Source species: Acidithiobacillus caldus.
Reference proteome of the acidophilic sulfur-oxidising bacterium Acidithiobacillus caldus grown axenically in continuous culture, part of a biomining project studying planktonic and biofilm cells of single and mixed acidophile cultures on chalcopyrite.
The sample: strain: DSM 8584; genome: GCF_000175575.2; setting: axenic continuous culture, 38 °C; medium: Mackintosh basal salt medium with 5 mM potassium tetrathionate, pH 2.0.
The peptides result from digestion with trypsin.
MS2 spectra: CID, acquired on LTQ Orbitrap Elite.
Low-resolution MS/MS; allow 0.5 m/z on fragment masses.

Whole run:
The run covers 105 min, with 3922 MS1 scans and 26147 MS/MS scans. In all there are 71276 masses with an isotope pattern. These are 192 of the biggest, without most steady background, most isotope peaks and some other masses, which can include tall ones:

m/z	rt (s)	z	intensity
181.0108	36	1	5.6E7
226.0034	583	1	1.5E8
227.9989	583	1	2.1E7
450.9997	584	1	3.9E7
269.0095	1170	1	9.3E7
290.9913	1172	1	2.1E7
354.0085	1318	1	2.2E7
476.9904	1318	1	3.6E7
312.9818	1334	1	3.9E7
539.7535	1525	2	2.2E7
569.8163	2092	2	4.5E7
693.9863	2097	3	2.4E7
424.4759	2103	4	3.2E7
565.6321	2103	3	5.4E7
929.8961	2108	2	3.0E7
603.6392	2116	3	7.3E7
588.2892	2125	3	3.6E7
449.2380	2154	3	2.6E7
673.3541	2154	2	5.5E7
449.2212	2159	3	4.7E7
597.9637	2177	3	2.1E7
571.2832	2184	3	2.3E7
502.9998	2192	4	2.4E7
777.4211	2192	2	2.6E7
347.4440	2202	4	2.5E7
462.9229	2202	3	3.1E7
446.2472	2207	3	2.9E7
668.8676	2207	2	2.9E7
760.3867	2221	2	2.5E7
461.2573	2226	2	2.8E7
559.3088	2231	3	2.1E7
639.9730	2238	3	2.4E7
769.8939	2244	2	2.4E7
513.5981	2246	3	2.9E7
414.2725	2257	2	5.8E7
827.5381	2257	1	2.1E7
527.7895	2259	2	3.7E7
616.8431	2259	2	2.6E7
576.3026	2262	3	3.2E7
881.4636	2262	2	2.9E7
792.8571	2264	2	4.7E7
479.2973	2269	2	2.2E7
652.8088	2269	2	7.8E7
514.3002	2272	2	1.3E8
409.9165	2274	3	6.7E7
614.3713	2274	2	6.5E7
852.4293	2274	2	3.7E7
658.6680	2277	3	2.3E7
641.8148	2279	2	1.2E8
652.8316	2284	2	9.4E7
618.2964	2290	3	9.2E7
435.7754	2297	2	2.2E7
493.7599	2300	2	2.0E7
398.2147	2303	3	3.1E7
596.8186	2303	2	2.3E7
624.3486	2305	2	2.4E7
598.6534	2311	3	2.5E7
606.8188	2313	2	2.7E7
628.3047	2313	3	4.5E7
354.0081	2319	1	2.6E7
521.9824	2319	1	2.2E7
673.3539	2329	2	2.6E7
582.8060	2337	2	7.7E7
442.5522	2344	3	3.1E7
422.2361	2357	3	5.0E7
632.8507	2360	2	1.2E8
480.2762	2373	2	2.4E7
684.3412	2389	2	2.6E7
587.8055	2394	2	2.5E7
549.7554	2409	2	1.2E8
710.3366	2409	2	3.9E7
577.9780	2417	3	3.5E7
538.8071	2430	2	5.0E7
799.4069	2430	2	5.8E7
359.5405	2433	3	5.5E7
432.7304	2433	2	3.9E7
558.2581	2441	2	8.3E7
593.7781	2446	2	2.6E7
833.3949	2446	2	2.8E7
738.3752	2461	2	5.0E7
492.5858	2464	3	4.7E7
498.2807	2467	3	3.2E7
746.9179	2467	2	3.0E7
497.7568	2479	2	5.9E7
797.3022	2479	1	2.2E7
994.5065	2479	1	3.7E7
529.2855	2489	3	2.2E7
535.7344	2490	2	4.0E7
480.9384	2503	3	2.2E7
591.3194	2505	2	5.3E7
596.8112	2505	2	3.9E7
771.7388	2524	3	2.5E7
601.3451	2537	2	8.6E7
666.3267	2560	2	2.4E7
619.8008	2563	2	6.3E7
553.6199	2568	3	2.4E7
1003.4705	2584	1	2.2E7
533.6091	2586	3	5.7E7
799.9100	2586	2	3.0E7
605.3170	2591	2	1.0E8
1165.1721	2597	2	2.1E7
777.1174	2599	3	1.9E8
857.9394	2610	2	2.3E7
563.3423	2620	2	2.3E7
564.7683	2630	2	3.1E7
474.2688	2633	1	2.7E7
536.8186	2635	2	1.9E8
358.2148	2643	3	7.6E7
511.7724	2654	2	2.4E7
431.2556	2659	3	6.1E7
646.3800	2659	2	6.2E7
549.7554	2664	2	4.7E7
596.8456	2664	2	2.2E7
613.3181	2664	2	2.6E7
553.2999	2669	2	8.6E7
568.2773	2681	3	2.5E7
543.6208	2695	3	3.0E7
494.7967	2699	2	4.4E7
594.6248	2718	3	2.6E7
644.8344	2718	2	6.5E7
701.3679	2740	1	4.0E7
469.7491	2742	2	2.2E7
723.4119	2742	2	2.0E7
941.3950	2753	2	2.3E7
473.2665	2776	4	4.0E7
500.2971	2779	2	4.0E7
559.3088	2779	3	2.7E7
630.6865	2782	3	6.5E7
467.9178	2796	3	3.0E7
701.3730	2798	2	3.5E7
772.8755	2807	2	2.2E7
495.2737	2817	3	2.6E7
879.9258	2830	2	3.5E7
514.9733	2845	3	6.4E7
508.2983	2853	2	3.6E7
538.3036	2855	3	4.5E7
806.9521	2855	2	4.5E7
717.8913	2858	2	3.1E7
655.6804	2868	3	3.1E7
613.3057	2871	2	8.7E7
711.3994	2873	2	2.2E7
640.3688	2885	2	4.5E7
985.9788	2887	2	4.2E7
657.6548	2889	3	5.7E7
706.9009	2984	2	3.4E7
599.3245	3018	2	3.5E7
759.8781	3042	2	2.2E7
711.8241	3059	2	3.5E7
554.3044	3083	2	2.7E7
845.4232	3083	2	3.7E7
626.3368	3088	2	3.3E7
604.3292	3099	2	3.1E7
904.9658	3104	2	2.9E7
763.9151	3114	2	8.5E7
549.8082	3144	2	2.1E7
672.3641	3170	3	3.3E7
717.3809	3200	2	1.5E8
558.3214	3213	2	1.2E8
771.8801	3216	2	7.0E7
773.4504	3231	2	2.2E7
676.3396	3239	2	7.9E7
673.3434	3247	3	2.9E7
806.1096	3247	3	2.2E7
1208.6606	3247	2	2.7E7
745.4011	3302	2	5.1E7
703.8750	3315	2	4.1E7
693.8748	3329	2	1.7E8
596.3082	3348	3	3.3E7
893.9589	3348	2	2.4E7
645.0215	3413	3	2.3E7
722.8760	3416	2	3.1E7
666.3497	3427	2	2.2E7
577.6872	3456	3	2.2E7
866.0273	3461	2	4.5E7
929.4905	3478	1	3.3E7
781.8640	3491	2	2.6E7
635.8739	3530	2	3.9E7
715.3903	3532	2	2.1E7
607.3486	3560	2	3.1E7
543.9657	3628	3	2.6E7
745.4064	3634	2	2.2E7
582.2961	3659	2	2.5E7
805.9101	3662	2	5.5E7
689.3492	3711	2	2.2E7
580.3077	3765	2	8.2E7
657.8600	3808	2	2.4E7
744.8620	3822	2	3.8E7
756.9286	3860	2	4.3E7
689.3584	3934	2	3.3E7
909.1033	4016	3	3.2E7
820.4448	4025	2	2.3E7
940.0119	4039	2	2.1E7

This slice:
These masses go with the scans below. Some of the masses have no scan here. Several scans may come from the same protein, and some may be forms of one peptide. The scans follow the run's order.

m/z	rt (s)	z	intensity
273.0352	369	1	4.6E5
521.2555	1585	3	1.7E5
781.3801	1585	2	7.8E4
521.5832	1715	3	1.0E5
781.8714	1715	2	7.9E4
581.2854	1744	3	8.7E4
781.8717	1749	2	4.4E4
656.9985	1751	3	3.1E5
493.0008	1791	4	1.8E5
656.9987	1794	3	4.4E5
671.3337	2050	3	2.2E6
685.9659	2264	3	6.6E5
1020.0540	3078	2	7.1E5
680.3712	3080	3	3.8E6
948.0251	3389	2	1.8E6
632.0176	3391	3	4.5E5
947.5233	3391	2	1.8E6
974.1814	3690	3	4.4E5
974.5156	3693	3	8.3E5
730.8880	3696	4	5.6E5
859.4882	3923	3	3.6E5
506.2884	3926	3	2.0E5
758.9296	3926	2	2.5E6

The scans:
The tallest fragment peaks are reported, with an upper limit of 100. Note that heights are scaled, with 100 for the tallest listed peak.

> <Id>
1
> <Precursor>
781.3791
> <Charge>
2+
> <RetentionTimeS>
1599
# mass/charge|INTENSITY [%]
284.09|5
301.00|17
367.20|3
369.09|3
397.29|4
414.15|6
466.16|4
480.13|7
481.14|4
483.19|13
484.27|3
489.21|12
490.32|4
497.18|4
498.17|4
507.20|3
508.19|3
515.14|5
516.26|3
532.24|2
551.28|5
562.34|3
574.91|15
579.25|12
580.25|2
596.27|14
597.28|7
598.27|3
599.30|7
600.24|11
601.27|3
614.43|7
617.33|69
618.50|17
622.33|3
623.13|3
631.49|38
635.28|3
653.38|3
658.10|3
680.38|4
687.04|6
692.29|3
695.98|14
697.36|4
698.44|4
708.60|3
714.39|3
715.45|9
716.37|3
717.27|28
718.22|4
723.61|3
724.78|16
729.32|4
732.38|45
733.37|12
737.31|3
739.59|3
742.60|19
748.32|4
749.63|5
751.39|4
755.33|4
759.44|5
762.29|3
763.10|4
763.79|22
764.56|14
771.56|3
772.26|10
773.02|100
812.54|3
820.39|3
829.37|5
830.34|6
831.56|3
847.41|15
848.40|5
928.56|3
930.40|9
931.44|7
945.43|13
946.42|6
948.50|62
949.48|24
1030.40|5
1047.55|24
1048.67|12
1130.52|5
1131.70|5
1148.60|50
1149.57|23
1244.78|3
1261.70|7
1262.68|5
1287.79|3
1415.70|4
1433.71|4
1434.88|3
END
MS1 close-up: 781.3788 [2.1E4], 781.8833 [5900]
Fragment assignments:
  284.09 b3-NH3
  301.00 b3
  397.29 b4-NH3
  414.15 b4
  489.21 y4
  490.32 y4 M+1
  497.18 b5-H2O
  498.17 b5-NH3
  574.91 y10^2+
  596.27 b6-H2O
  599.30 y5-H2O
  600.24 y5-NH3
  601.27 y5-NH3 M+1
  614.43 b6
  617.33 y5
  618.50 y5 M+1
  631.49 y11^2+
  695.98 y12^2+
  697.36 b7-H2O
  714.39 y6-H2O
  715.45 b7
  716.37 b7 M+1
  732.38 y6
  733.37 y6 M+1
  772.26 precursor-H2O^2+
  829.37 y7-H2O
  847.41 y7
  848.40 y7 M+1
  930.40 y8-H2O
  945.43 b9
  946.42 b9 M+1
  948.50 y8
  949.48 y8 M+1
  1047.55 y9
  1048.67 y9 M+1
  1148.60 y10
  1149.57 y10 M+1
  1261.70 y11
  1262.68 y11 M+1
  1415.70 b13
Possible sequences: {"NGEITVTDDQGREK": "99%"}
Protein: DNA-directed RNA polymerase subunit beta' (rpoC, A0A1E7YXM4)

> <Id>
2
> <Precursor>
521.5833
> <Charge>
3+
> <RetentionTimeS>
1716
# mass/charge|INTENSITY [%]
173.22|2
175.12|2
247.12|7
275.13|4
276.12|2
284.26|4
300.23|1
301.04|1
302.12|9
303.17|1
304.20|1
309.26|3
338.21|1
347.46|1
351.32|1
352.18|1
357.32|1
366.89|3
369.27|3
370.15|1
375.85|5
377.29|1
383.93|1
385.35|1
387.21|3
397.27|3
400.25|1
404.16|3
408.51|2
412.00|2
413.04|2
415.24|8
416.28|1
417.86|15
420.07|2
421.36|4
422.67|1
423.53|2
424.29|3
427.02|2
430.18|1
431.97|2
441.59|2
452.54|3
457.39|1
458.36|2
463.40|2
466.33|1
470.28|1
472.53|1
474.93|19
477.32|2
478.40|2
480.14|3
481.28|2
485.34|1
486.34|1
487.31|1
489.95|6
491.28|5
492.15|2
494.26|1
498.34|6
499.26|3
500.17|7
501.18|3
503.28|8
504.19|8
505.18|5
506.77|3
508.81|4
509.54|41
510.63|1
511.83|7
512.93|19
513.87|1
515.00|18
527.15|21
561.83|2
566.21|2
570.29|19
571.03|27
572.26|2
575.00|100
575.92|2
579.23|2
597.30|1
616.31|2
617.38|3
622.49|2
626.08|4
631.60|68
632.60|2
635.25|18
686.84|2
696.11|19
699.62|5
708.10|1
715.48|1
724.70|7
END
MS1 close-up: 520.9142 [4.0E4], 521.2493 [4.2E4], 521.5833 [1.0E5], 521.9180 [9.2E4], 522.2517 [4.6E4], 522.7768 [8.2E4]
Compared with scan 1, the neutral mass is about 0.98 Da heavier. Recurring here: scan 1's y5, y10^2+, y11^2+ and y12^2+.
Fragment assignments:
  302.12 b3
  415.24 b4 or y3-NH3
  424.29 y7^2+
  474.93 y8^2+
  575.00 y10^2+
  617.38 y5
  631.60 y11^2+
  635.25 b12-H2O^2+
  696.11 y12^2+
Possible sequences: {"N(deam)GEITVTDDQGREK": "95%"}
Protein: DNA-directed RNA polymerase subunit beta' (rpoC, A0A1E7YXM4)

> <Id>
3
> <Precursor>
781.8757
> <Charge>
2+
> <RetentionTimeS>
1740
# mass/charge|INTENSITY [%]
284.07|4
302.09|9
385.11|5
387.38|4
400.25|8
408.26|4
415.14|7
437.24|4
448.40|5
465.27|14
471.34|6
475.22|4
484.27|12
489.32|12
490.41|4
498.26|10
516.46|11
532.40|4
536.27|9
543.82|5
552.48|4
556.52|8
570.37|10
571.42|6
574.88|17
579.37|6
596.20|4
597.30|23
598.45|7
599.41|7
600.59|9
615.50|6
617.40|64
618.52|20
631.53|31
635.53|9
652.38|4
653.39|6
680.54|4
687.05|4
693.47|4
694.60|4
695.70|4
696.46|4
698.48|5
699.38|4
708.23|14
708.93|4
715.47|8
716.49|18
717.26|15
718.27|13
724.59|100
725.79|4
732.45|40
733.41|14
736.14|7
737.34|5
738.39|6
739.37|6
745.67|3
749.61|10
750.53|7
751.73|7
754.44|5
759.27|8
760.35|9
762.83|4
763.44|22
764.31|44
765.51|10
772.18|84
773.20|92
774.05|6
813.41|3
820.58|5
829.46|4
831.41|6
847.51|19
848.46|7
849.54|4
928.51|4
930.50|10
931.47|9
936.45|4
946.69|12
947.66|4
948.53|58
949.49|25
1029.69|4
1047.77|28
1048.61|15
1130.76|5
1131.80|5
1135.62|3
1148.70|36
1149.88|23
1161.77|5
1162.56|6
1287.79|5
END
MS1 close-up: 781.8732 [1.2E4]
Same neutral mass as scan 2, at another charge and at about the same time. The peaks in common include scan 2's b3, y5, y10^2+ and y11^2+.
Fragment assignments:
  302.09 b3
  387.38 a4
  471.34 y4-H2O
  489.32 y4
  490.41 y4 M+1
  498.26 b5-H2O
  516.46 b5
  574.88 y10^2+
  597.30 b6-H2O
  599.41 y5-H2O
  615.50 b6
  617.40 y5
  618.52 y5 M+1
  631.53 y11^2+
  698.48 b7-H2O
  715.47 y6-NH3 or y13-H2O^2+
  716.49 b7
  724.59 y13^2+
  732.45 y6
  733.41 y6 M+1
  773.20 precursor-H2O^2+
  813.41 b8-H2O
  829.46 y7-H2O
  831.41 b8
  847.51 y7
  848.46 y7 M+1
  928.51 b9-H2O
  930.50 y8-H2O
  948.53 y8
  949.49 y8 M+1
  1148.70 y10
  1149.88 y10 M+1
  1287.79 b12
Possible sequences: {"N(deam)GEITVTDDQGREK": "98%"}
Protein: DNA-directed RNA polymerase subunit beta' (rpoC, A0A1E7YXM4)

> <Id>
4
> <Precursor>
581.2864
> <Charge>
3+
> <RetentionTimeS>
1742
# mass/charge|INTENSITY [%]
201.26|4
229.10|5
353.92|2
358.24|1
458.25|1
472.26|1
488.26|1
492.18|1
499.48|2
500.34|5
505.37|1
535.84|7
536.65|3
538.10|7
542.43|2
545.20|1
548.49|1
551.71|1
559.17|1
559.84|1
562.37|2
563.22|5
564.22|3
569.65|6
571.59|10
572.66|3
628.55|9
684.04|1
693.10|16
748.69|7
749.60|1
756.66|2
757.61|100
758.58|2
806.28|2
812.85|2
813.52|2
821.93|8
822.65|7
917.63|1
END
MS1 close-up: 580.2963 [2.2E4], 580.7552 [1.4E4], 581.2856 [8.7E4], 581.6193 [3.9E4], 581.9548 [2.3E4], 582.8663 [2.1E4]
Fragment assignments:
  201.26 a2
  500.34 y10^2+
  535.84 y11^2+
  571.59 y12^2+
  628.55 y13^2+
  693.10 y14^2+
  757.61 y15^2+
  821.93 y16^2+
Possible sequences: {"VEEENAAAEAAGKEPAR": "99%"}
Protein: DNA-directed RNA polymerase subunit beta' (rpoC, A0A1E7YXM4)

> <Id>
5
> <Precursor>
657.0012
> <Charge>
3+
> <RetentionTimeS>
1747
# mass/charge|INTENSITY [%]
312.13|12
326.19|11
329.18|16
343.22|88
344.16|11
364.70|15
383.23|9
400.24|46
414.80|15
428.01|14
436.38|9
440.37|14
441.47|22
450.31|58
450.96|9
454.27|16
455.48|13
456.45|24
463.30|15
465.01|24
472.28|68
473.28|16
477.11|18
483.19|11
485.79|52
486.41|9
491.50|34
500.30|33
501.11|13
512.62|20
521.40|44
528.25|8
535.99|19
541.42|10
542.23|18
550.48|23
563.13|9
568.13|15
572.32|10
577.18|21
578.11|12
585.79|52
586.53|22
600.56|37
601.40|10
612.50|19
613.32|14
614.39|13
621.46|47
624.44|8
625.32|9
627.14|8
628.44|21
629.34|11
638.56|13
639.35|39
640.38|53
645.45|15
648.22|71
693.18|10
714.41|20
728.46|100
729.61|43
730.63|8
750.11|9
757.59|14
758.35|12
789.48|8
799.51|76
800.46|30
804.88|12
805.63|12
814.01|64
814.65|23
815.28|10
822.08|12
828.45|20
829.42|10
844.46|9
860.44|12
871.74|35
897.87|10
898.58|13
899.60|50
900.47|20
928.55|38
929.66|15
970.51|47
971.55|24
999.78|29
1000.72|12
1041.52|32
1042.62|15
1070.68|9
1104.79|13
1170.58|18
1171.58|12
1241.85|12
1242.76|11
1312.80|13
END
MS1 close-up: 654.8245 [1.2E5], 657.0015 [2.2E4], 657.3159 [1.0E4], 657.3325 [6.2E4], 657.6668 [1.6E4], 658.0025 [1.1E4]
Compared with scan 4, the neutral mass is about 227.14 Da heavier. Recurring here: scan 4's y10^2+, y11^2+, y13^2+, y14^2+, y15^2+ and y16^2+.
Fragment assignments:
  343.22 y3
  400.24 y8^2+
  414.80 b7^2+
  450.31 b8^2+
  454.27 y4-H2O
  465.01 y9^2+
  472.28 y4
  473.28 y4 M+1
  485.79 b9^2+
  500.30 y10^2+
  521.40 b10^2+
  535.99 y11^2+
  585.79 b11^2+
  600.56 y5
  601.40 y5 M+1
  621.46 b12^2+
  628.44 y13^2+
  693.18 y14^2+
  714.41 b6
  728.46 y7
  729.61 y7 M+1
  757.59 y15^2+
  799.51 y8
  800.46 y8 M+1
  814.01 b16^2+
  822.08 y16^2+
  828.45 b7
  829.42 b7 M+1
  871.74 y17^2+
  899.60 b8
  900.47 b8 M+1
  928.55 y9
  929.66 y9 M+1
  970.51 b9
  971.55 b9 M+1
  1041.52 b10
  1042.62 b10 M+1
  1070.68 y11
  1170.58 b11
  1171.58 b11 M+1
Possible sequences: {"ARVEEENAAAEAAGKEPAR": "99%"}
Protein: DNA-directed RNA polymerase subunit beta' (rpoC, A0A1E7YXM4)

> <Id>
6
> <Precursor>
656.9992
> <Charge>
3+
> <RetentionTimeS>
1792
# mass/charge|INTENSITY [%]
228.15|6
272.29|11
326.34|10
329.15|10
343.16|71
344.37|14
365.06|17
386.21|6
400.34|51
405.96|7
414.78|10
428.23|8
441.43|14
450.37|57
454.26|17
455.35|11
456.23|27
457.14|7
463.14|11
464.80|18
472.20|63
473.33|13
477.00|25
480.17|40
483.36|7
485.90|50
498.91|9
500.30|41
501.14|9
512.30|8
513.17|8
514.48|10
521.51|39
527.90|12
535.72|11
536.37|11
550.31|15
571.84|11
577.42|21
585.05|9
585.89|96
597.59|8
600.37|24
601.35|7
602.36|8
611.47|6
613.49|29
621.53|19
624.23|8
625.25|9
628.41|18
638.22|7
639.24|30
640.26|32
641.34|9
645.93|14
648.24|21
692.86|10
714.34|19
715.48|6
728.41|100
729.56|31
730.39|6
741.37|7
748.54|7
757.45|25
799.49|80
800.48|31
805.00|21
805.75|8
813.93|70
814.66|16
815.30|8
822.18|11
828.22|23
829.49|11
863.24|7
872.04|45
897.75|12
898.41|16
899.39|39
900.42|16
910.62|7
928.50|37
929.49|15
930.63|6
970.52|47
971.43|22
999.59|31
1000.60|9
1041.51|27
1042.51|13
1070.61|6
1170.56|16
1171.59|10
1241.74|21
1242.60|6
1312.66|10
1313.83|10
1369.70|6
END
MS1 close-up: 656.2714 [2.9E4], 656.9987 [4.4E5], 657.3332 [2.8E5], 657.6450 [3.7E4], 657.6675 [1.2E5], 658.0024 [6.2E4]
Same precursor as scan 5. Shared peaks include scan 5's y9^2+, y10^2+, y11, y11^2+, y13^2+, y14^2+, y15^2+ and y16^2+.
Fragment assignments:
  329.15 y6^2+
  343.16 y3
  400.34 y8^2+
  414.78 b7^2+
  428.23 a4
  450.37 b8^2+
  454.26 y4-H2O
  456.23 b4
  457.14 b4 M+1
  464.80 y9^2+
  472.20 y4
  473.33 y4 M+1
  485.90 b9^2+
  500.30 y10^2+
  512.30 b10-H2O^2+
  521.51 b10^2+
  535.72 y11^2+
  585.89 b11^2+
  600.37 y5
  601.35 y5 M+1
  621.53 b12^2+
  628.41 y13^2+
  692.86 y14^2+
  714.34 b6
  715.48 b6 M+1
  728.41 y7
  729.56 y7 M+1
  748.54 y15-H2O^2+
  757.45 y15^2+
  799.49 y8
  800.48 y8 M+1
  805.00 b16-H2O^2+
  813.93 b16^2+
  822.18 y16^2+
  898.41 b18^2+
  899.39 b8
  900.42 b8 M+1
  928.50 y9
  929.49 y9 M+1
  970.52 b9
  971.43 b9 M+1
  999.59 y10
  1000.60 y10 M+1
  1041.51 b10
  1042.51 b10 M+1
  1070.61 y11
  1170.56 b11
  1171.59 b11 M+1
  1312.66 b13
  1313.83 b13 M+1
  1369.70 b14
Possible sequences: {"ARVEEENAAAEAAGKEPAR": "99%"}
Protein: DNA-directed RNA polymerase subunit beta' (rpoC, A0A1E7YXM4)

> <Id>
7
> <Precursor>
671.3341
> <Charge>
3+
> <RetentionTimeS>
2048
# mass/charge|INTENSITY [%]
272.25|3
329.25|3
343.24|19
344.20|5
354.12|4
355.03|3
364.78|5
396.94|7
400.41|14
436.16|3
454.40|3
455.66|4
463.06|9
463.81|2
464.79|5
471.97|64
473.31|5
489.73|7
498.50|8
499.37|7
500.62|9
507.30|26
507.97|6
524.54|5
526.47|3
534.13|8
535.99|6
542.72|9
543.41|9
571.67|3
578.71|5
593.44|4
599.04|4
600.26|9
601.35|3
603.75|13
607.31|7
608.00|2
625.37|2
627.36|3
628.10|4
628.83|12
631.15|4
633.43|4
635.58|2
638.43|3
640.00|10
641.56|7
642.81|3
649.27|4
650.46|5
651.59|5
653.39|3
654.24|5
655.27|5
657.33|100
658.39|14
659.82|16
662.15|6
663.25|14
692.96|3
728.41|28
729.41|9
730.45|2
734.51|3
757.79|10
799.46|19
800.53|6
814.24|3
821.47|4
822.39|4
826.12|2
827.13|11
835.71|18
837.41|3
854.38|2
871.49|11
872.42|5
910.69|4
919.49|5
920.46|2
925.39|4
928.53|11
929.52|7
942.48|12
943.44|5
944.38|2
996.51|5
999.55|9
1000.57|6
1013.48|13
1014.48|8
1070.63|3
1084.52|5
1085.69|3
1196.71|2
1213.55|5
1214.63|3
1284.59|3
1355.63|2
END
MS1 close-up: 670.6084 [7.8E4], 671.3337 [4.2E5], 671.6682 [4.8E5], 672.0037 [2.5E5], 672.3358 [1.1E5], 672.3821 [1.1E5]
Relative to scan 5, this peptide measures about 43.00 Da heavier. The peaks in common include scan 5's y8^2+, y9, y9^2+, y10^2+, y11, y11^2+, y14^2+ and y15^2+. Moved by the same mass, divided by the ion's charge: scan 5's b8 to 942.48, b8^2+ to 471.97, b9 to 1013.48, b9^2+ to 507.30, b10 to 1084.52.
Fragment assignments:
  343.24 y3
  400.41 y8^2+
  464.79 y9^2+
  471.97 b8^2+
  500.62 y10^2+
  507.30 b9^2+
  535.99 y11^2+
  542.72 b10^2+
  600.26 y5 or a5
  642.81 b12^2+
  657.33 y6
  658.39 y6 M+1
  692.96 y14^2+
  728.41 y7
  757.79 y15^2+
  799.46 y8
  800.53 y8 M+1
  835.71 b16^2+
  854.38 b7-NH3
  871.49 b7 or y17^2+
  919.49 b18^2+
  925.39 b8-NH3
  928.53 y9
  929.52 y9 M+1
  942.48 b8
  943.44 b8 M+1
  999.55 y10
  1000.57 y10 M+1
  1013.48 b9
  1014.48 b9 M+1
  1070.63 y11
  1084.52 b10
  1085.69 b10 M+1
  1213.55 b11
  1214.63 b11 M+1
  1284.59 b12
  1355.63 b13
Possible sequences: {"(carb)-ARVEEENAAAEAAGKEPAR": "85%"}
Protein: DNA-directed RNA polymerase subunit beta' (rpoC, A0A1E7YXM4)

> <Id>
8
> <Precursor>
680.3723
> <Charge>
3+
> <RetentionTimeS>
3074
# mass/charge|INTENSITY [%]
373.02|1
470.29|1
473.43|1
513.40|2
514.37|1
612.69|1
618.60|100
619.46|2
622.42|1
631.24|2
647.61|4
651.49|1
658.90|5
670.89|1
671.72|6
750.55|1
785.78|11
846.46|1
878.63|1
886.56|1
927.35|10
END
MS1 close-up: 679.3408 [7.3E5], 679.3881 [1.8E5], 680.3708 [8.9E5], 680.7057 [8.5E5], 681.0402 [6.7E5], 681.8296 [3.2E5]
Fragment assignments:
  618.60 y17^3+
  647.61 y18^3+
  785.78 y14^2+
  927.35 y17^2+
Possible sequences: {"VSPGEPLVEGQPVPHDILR": "90%"}
Protein: DNA-directed RNA polymerase subunit beta' (rpoC, A0A1E7YXM4)

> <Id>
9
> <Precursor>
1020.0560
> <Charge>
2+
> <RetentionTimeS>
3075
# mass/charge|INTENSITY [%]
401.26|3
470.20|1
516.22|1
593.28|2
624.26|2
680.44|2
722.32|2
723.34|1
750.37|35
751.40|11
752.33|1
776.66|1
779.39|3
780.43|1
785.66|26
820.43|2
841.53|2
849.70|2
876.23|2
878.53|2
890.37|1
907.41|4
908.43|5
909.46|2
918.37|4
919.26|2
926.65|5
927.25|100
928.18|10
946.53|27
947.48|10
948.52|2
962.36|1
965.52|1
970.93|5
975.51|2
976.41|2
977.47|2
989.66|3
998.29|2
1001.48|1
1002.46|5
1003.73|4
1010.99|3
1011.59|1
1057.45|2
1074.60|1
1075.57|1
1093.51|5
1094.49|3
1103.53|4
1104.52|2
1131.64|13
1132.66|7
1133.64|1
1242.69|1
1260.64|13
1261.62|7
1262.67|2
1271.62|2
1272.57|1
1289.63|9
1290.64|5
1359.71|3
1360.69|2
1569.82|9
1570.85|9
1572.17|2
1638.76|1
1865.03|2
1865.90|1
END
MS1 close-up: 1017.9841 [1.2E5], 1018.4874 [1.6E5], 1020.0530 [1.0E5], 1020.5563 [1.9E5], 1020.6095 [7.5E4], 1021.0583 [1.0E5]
Fragment assignments:
  401.26 y3
  470.20 b5
  750.37 y6
  779.39 b8
  780.43 b8 M+1
  785.66 y14^2+
  908.43 b9
  909.46 b9 M+1
  927.25 y17^2+
  946.53 y8
  1010.99 precursor-H2O^2+
  1093.51 b11
  1094.49 b11 M+1
  1131.64 y10
  1132.66 y10 M+1
  1260.64 y11
  1271.62 b13-H2O
  1289.63 b13
  1290.64 b13 M+1
  1359.71 y12
  1360.69 y12 M+1
  1569.82 y14
  1570.85 y14 M+1
  1638.76 b16
Possible sequences: {"VSPGEPLVEGQPVPHDILR": "99%"}
Protein: DNA-directed RNA polymerase subunit beta' (rpoC, A0A1E7YXM4)

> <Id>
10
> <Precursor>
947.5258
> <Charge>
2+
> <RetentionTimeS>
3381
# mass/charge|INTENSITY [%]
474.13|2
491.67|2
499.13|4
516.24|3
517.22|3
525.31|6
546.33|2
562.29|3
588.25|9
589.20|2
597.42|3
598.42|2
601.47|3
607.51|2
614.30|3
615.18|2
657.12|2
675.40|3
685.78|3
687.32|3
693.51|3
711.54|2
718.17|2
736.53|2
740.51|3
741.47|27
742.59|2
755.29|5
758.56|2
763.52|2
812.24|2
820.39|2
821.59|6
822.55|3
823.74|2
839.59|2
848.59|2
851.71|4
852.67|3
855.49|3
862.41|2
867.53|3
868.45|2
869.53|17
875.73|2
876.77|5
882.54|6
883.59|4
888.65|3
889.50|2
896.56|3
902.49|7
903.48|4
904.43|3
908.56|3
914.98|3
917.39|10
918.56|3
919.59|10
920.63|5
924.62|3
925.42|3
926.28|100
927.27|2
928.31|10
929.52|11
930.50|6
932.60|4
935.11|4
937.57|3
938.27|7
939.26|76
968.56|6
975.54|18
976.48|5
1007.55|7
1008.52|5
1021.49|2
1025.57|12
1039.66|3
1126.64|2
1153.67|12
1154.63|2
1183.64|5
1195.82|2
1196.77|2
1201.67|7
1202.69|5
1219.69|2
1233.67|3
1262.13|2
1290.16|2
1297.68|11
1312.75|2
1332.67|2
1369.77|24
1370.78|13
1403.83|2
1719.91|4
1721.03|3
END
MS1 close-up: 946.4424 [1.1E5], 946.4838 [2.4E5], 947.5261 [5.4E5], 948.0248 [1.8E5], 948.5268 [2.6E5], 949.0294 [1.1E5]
Fragment assignments:
  693.51 b7-H2O
  711.54 b7
  740.51 a8
  741.47 y7
  742.59 y7 M+1
  855.49 b9
  869.53 y8
  908.56 b10-H2O
  968.56 y9
  1007.55 b11-H2O
  1025.57 b11
  1039.66 y10
  1126.64 y11
  1153.67 b12
  1154.63 b12 M+1
  1183.64 y12
  1233.67 b13-NH3
  1312.75 y13
  1719.91 b18
  1721.03 b18 M+1
Possible sequences: {"AVLAVQEGSAVQPGDILAR": "99%"}
Protein: DNA-directed RNA polymerase subunit beta' (rpoC, A0A1E7YXM4)

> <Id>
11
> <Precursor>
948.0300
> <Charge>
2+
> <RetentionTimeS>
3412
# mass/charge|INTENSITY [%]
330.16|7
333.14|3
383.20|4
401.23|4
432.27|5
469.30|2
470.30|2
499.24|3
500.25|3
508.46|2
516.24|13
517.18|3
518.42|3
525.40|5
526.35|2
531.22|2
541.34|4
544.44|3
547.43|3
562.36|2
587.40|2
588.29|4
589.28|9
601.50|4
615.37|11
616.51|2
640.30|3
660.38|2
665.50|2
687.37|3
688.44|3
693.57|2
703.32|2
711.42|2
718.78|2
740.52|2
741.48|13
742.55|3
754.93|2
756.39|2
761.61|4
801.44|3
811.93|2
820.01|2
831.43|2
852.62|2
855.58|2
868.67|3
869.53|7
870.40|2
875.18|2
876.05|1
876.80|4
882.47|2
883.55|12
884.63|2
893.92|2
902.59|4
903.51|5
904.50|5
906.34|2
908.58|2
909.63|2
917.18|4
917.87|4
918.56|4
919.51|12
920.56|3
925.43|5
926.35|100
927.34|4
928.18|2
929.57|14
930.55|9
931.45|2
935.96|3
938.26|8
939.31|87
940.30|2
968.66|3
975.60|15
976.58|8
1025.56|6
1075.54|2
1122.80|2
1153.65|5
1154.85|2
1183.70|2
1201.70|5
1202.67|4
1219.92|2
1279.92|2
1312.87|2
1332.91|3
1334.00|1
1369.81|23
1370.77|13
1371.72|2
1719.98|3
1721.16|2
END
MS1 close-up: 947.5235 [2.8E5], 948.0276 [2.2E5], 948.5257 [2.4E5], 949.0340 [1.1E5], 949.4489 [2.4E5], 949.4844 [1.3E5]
Fragment assignments:
  587.40 y5
  711.42 b7
  741.48 y7
  742.55 y7 M+1
  869.53 y8
  870.40 y8 M+1
  908.58 b10-H2O
  909.63 b10-H2O M+1
  926.35 b10
  927.34 b10 M+1
  968.66 y9
  1025.56 b11
  1153.65 b12
  1154.85 b12 M+1
  1719.98 b18
  1721.16 b18 M+1
Possible sequences: {"AVLAVQEGSAVQPGDILAR with an M+1 precursor": "60%"}
Protein: DNA-directed RNA polymerase subunit beta' (rpoC, A0A1E7YXM4), if the peptide is right

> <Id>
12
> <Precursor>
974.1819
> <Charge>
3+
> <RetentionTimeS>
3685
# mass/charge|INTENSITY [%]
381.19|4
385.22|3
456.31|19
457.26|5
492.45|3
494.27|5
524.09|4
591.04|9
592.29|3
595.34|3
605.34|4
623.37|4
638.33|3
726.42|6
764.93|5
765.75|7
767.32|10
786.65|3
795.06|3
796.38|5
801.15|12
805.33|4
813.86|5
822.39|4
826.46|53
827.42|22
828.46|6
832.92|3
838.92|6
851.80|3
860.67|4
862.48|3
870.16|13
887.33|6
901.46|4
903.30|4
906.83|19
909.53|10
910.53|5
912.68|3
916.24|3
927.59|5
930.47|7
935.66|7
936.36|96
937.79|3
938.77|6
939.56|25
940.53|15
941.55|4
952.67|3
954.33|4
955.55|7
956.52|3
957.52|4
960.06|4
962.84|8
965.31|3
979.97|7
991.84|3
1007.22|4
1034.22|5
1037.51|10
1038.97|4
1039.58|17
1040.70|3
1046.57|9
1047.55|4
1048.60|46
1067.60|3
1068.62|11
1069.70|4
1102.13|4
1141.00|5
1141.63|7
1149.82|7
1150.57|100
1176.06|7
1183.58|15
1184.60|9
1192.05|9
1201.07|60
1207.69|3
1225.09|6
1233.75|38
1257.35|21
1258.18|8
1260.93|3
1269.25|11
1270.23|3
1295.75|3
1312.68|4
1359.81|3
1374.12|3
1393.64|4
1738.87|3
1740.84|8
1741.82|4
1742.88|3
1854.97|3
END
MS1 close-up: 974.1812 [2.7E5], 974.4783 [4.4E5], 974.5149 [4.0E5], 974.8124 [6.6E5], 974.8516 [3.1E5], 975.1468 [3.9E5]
Fragment assignments:
  385.22 b3
  456.31 y4
  457.26 y4 M+1
  591.04 y11^2+
  592.29 b10^2+
  595.34 b5-H2O
  726.42 b6
  826.46 y8
  939.56 y9
  1067.60 y10
  1068.62 b9
  1069.70 b9 M+1
  1183.58 b10
  1184.60 b10 M+1
  1295.75 y12
  1312.68 b11
  1740.84 b15
  1741.82 b15 M+1
Possible sequences: {"DLRPMITLQDEQGQDLKLPGTDLPAR": "99%"}
Protein: DNA-directed RNA polymerase subunit beta' (rpoC, A0A1E7YXM4)

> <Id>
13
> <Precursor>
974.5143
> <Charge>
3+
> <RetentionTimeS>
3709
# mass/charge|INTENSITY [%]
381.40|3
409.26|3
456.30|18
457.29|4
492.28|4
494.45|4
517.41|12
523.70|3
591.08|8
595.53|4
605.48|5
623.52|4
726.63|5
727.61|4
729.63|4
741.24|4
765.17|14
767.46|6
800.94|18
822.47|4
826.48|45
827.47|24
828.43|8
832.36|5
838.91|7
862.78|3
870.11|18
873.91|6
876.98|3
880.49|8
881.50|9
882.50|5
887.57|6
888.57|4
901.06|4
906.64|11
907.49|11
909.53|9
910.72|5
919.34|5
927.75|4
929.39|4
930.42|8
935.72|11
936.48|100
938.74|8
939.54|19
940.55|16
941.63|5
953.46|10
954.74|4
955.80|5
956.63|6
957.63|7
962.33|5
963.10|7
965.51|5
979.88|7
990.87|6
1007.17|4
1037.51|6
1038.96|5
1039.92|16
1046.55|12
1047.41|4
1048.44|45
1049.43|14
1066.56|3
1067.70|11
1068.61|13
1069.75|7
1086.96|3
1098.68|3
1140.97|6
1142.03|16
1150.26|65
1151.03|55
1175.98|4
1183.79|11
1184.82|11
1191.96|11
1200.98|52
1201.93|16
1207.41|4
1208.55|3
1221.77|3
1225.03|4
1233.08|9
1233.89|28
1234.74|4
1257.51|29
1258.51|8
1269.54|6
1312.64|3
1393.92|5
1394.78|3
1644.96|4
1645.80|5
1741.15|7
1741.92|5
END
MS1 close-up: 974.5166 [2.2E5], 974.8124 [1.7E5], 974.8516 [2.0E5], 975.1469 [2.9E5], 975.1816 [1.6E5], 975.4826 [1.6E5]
Fragment assignments:
  456.30 y4
  457.29 y4 M+1
  826.48 y8
  939.54 y9
  1048.44 b18^2+
  1067.70 y10
  1068.61 b9
  1069.75 b9 M+1
  1233.08 b22^2+
  1312.64 b11
Possible sequences: {"DLRPMITLQDEQGQDLKLPGTDLPAR with an M+1 precursor": "55%", "DLRPMITLQDEQGQ(deam)DLKLPGTDLPAR": "25%", "DLRPMITLQDEQ(deam)GQDLKLPGTDLPAR": "10%"}
Protein: DNA-directed RNA polymerase subunit beta' (rpoC, A0A1E7YXM4)

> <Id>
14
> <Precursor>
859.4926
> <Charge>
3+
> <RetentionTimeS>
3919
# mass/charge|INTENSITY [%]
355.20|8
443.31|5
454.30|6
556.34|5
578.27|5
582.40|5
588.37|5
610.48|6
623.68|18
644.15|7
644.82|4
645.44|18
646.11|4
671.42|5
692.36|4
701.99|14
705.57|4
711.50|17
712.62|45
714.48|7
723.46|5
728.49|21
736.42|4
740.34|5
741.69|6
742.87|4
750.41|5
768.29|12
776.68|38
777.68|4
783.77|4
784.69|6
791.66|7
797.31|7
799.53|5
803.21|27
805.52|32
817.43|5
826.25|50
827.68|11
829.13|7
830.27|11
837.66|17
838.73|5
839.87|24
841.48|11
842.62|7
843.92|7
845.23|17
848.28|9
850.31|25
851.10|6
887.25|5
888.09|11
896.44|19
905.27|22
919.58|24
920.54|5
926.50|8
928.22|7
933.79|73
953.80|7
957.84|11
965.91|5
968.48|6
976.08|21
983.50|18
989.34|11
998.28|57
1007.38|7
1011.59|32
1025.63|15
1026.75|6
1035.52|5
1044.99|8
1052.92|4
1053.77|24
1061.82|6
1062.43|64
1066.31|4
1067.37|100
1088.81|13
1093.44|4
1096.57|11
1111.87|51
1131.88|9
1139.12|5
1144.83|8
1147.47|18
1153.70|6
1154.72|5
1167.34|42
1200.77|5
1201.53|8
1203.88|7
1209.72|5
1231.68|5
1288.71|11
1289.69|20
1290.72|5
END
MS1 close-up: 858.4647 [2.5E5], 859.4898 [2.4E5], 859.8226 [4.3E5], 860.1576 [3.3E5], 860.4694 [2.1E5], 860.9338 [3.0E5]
Relative to scan 10, the neutral mass is about 682.42 Da heavier. Recurring here: scan 10's b7, b11 and b12.
Fragment assignments:
  355.20 b4
  454.30 b5
  582.40 b6
  588.37 y6
  645.44 b14-H2O^2+
  711.50 b7
  712.62 y14^2+
  750.41 b8-H2O
  768.29 b8 or b16^2+
  776.68 y15^2+
  826.25 y16^2+
  905.27 y18^2+
  926.50 b10
  933.79 y19^2+
  998.28 y20^2+
  1025.63 b11
  1026.75 b11 M+1
  1062.43 y21^2+
  1111.87 y22^2+
  1147.47 y23^2+
  1153.70 b12
  1203.88 y24^2+
  1289.69 b14-H2O
  1290.72 b14-H2O M+1
Possible sequences: {"AVLAVQEGSAVQPGDILARLPVGTSK": "99%"}
Protein: DNA-directed RNA polymerase subunit beta' (rpoC, A0A1E7YXM4)

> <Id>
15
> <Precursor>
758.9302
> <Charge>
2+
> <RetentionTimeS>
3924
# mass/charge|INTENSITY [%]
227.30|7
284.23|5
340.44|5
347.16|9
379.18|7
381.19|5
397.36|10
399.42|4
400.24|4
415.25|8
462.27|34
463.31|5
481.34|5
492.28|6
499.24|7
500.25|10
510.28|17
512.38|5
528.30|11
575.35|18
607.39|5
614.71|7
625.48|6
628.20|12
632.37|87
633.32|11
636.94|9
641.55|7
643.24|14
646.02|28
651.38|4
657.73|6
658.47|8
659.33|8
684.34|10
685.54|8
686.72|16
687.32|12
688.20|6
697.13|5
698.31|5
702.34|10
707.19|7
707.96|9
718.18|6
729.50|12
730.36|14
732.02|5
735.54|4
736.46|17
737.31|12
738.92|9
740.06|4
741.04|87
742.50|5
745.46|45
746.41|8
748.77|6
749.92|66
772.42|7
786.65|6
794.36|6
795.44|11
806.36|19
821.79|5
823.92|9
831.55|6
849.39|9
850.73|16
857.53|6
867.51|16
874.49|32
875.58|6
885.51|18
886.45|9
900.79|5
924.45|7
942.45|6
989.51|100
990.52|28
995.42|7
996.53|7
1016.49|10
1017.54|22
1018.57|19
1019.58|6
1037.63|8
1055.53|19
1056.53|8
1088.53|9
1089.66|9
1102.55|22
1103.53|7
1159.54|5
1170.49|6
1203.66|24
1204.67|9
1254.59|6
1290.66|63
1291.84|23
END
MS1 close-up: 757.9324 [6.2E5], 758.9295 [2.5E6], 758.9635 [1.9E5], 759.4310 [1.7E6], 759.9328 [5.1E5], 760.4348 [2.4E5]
Fragment assignments:
  227.30 b2
  347.16 y3
  415.25 b4
  462.27 y4
  463.31 y4 M+1
  500.25 a5
  510.28 b5-H2O
  528.30 b5
  575.35 y5
  625.48 b6-H2O
  632.37 y6
  633.32 y6 M+1
  643.24 b6
  646.02 y12^2+
  702.34 y13^2+
  745.46 y7
  746.41 y7 M+1
  749.92 precursor-H2O^2+
  772.42 b7
  867.51 b8-H2O
  874.49 y8
  875.58 y8 M+1
  885.51 b8
  886.45 b8 M+1
  924.45 b9-H2O
  942.45 b9
  989.51 y9
  990.52 y9 M+1
  1037.63 b10-H2O
  1055.53 b10
  1056.53 b10 M+1
  1102.55 y10
  1103.53 y10 M+1
  1170.49 b11
  1203.66 y11
  1204.67 y11 M+1
  1290.66 y12
  1291.84 y12 M+1
Possible sequences: {"LLSTLDELGIDSLK": "99%"}
Protein: DNA-directed RNA polymerase subunit beta' (rpoC, A0A1E7YXM4)

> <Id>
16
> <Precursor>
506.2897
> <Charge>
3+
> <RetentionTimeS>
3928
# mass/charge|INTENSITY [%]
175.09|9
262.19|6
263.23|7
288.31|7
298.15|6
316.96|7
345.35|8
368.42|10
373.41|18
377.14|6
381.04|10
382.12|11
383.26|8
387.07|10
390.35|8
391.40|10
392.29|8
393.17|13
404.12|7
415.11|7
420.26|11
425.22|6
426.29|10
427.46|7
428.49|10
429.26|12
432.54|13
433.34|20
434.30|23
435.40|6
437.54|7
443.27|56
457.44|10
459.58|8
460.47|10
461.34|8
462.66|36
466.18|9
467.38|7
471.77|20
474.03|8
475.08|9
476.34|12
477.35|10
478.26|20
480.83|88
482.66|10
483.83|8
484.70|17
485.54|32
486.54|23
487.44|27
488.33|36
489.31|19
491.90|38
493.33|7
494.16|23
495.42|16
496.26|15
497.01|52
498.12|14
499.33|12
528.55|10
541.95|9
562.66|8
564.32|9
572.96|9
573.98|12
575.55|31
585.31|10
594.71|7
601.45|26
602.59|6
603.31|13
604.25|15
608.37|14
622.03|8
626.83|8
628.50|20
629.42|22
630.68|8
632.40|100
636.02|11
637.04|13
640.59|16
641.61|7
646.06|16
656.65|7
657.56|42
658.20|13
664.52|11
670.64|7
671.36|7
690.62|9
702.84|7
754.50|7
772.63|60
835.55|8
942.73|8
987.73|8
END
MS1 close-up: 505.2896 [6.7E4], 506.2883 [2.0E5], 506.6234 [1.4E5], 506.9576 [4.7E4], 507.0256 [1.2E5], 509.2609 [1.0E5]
The same neutral mass as scan 15, at another charge and at about the same time. The peaks in common include that scan's b7, b9, y4, y5, y6, y12^2+ and y13^2+.
Fragment assignments:
  288.31 y5^2+
  316.96 y6^2+
  373.41 y7^2+
  387.07 b7^2+
  443.27 b8^2+
  462.66 y4
  495.42 y9^2+
  528.55 b5 or b10^2+
  575.55 y5
  629.42 b12^2+
  632.40 y6
  646.06 y12^2+
  702.84 y13^2+
  754.50 b7-H2O
  772.63 b7
  942.73 b9
Possible sequences: {"LLSTLDELGIDSLK": "99%"}
Protein: DNA-directed RNA polymerase subunit beta' (rpoC, A0A1E7YXM4)

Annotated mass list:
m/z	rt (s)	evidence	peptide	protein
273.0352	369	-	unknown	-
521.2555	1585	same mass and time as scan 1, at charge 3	NGEITVTDDQGREK	rpoC
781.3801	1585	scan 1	NGEITVTDDQGREK	rpoC
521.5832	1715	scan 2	N(deam)GEITVTDDQGREK	rpoC
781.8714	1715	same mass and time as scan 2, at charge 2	N(deam)GEITVTDDQGREK	rpoC
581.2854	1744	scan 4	VEEENAAAEAAGKEPAR	rpoC
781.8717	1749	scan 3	N(deam)GEITVTDDQGREK	rpoC
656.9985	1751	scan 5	ARVEEENAAAEAAGKEPAR	rpoC
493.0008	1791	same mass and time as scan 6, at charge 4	ARVEEENAAAEAAGKEPAR	rpoC
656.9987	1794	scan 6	ARVEEENAAAEAAGKEPAR	rpoC
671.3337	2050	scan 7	(carb)-ARVEEENAAAEAAGKEPAR	rpoC
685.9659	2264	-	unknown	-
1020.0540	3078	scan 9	VSPGEPLVEGQPVPHDILR	rpoC
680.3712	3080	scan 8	VSPGEPLVEGQPVPHDILR	rpoC
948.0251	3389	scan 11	AVLAVQEGSAVQPGDILAR with an M+1 precursor (uncertain)	rpoC, if the peptide is right
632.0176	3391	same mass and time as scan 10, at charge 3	AVLAVQEGSAVQPGDILAR	rpoC
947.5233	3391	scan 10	AVLAVQEGSAVQPGDILAR	rpoC
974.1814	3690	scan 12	DLRPMITLQDEQGQDLKLPGTDLPAR	rpoC
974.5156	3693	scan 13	DLRPMITLQDEQGQDLKLPGTDLPAR with an M+1 precursor (modification uncertain)	rpoC
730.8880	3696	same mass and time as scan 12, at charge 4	DLRPMITLQDEQGQDLKLPGTDLPAR	rpoC
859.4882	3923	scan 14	AVLAVQEGSAVQPGDILARLPVGTSK	rpoC
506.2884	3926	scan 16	LLSTLDELGIDSLK	rpoC
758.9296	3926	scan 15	LLSTLDELGIDSLK	rpoC

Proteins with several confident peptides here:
- Scans 1, 2, 3, 4, 5, 6, 7, 8, 9, 10, 12, 13, 14, 15 and 16: 8 peptides of DNA-directed RNA polymerase subunit beta' (rpoC, A0A1E7YXM4). These scans cover residues 855-868, 967-980, 1061-1086, 1093-1118, 1191-1209 and 1270-1288 of its 1382 residues. Scan 11 may belong here too.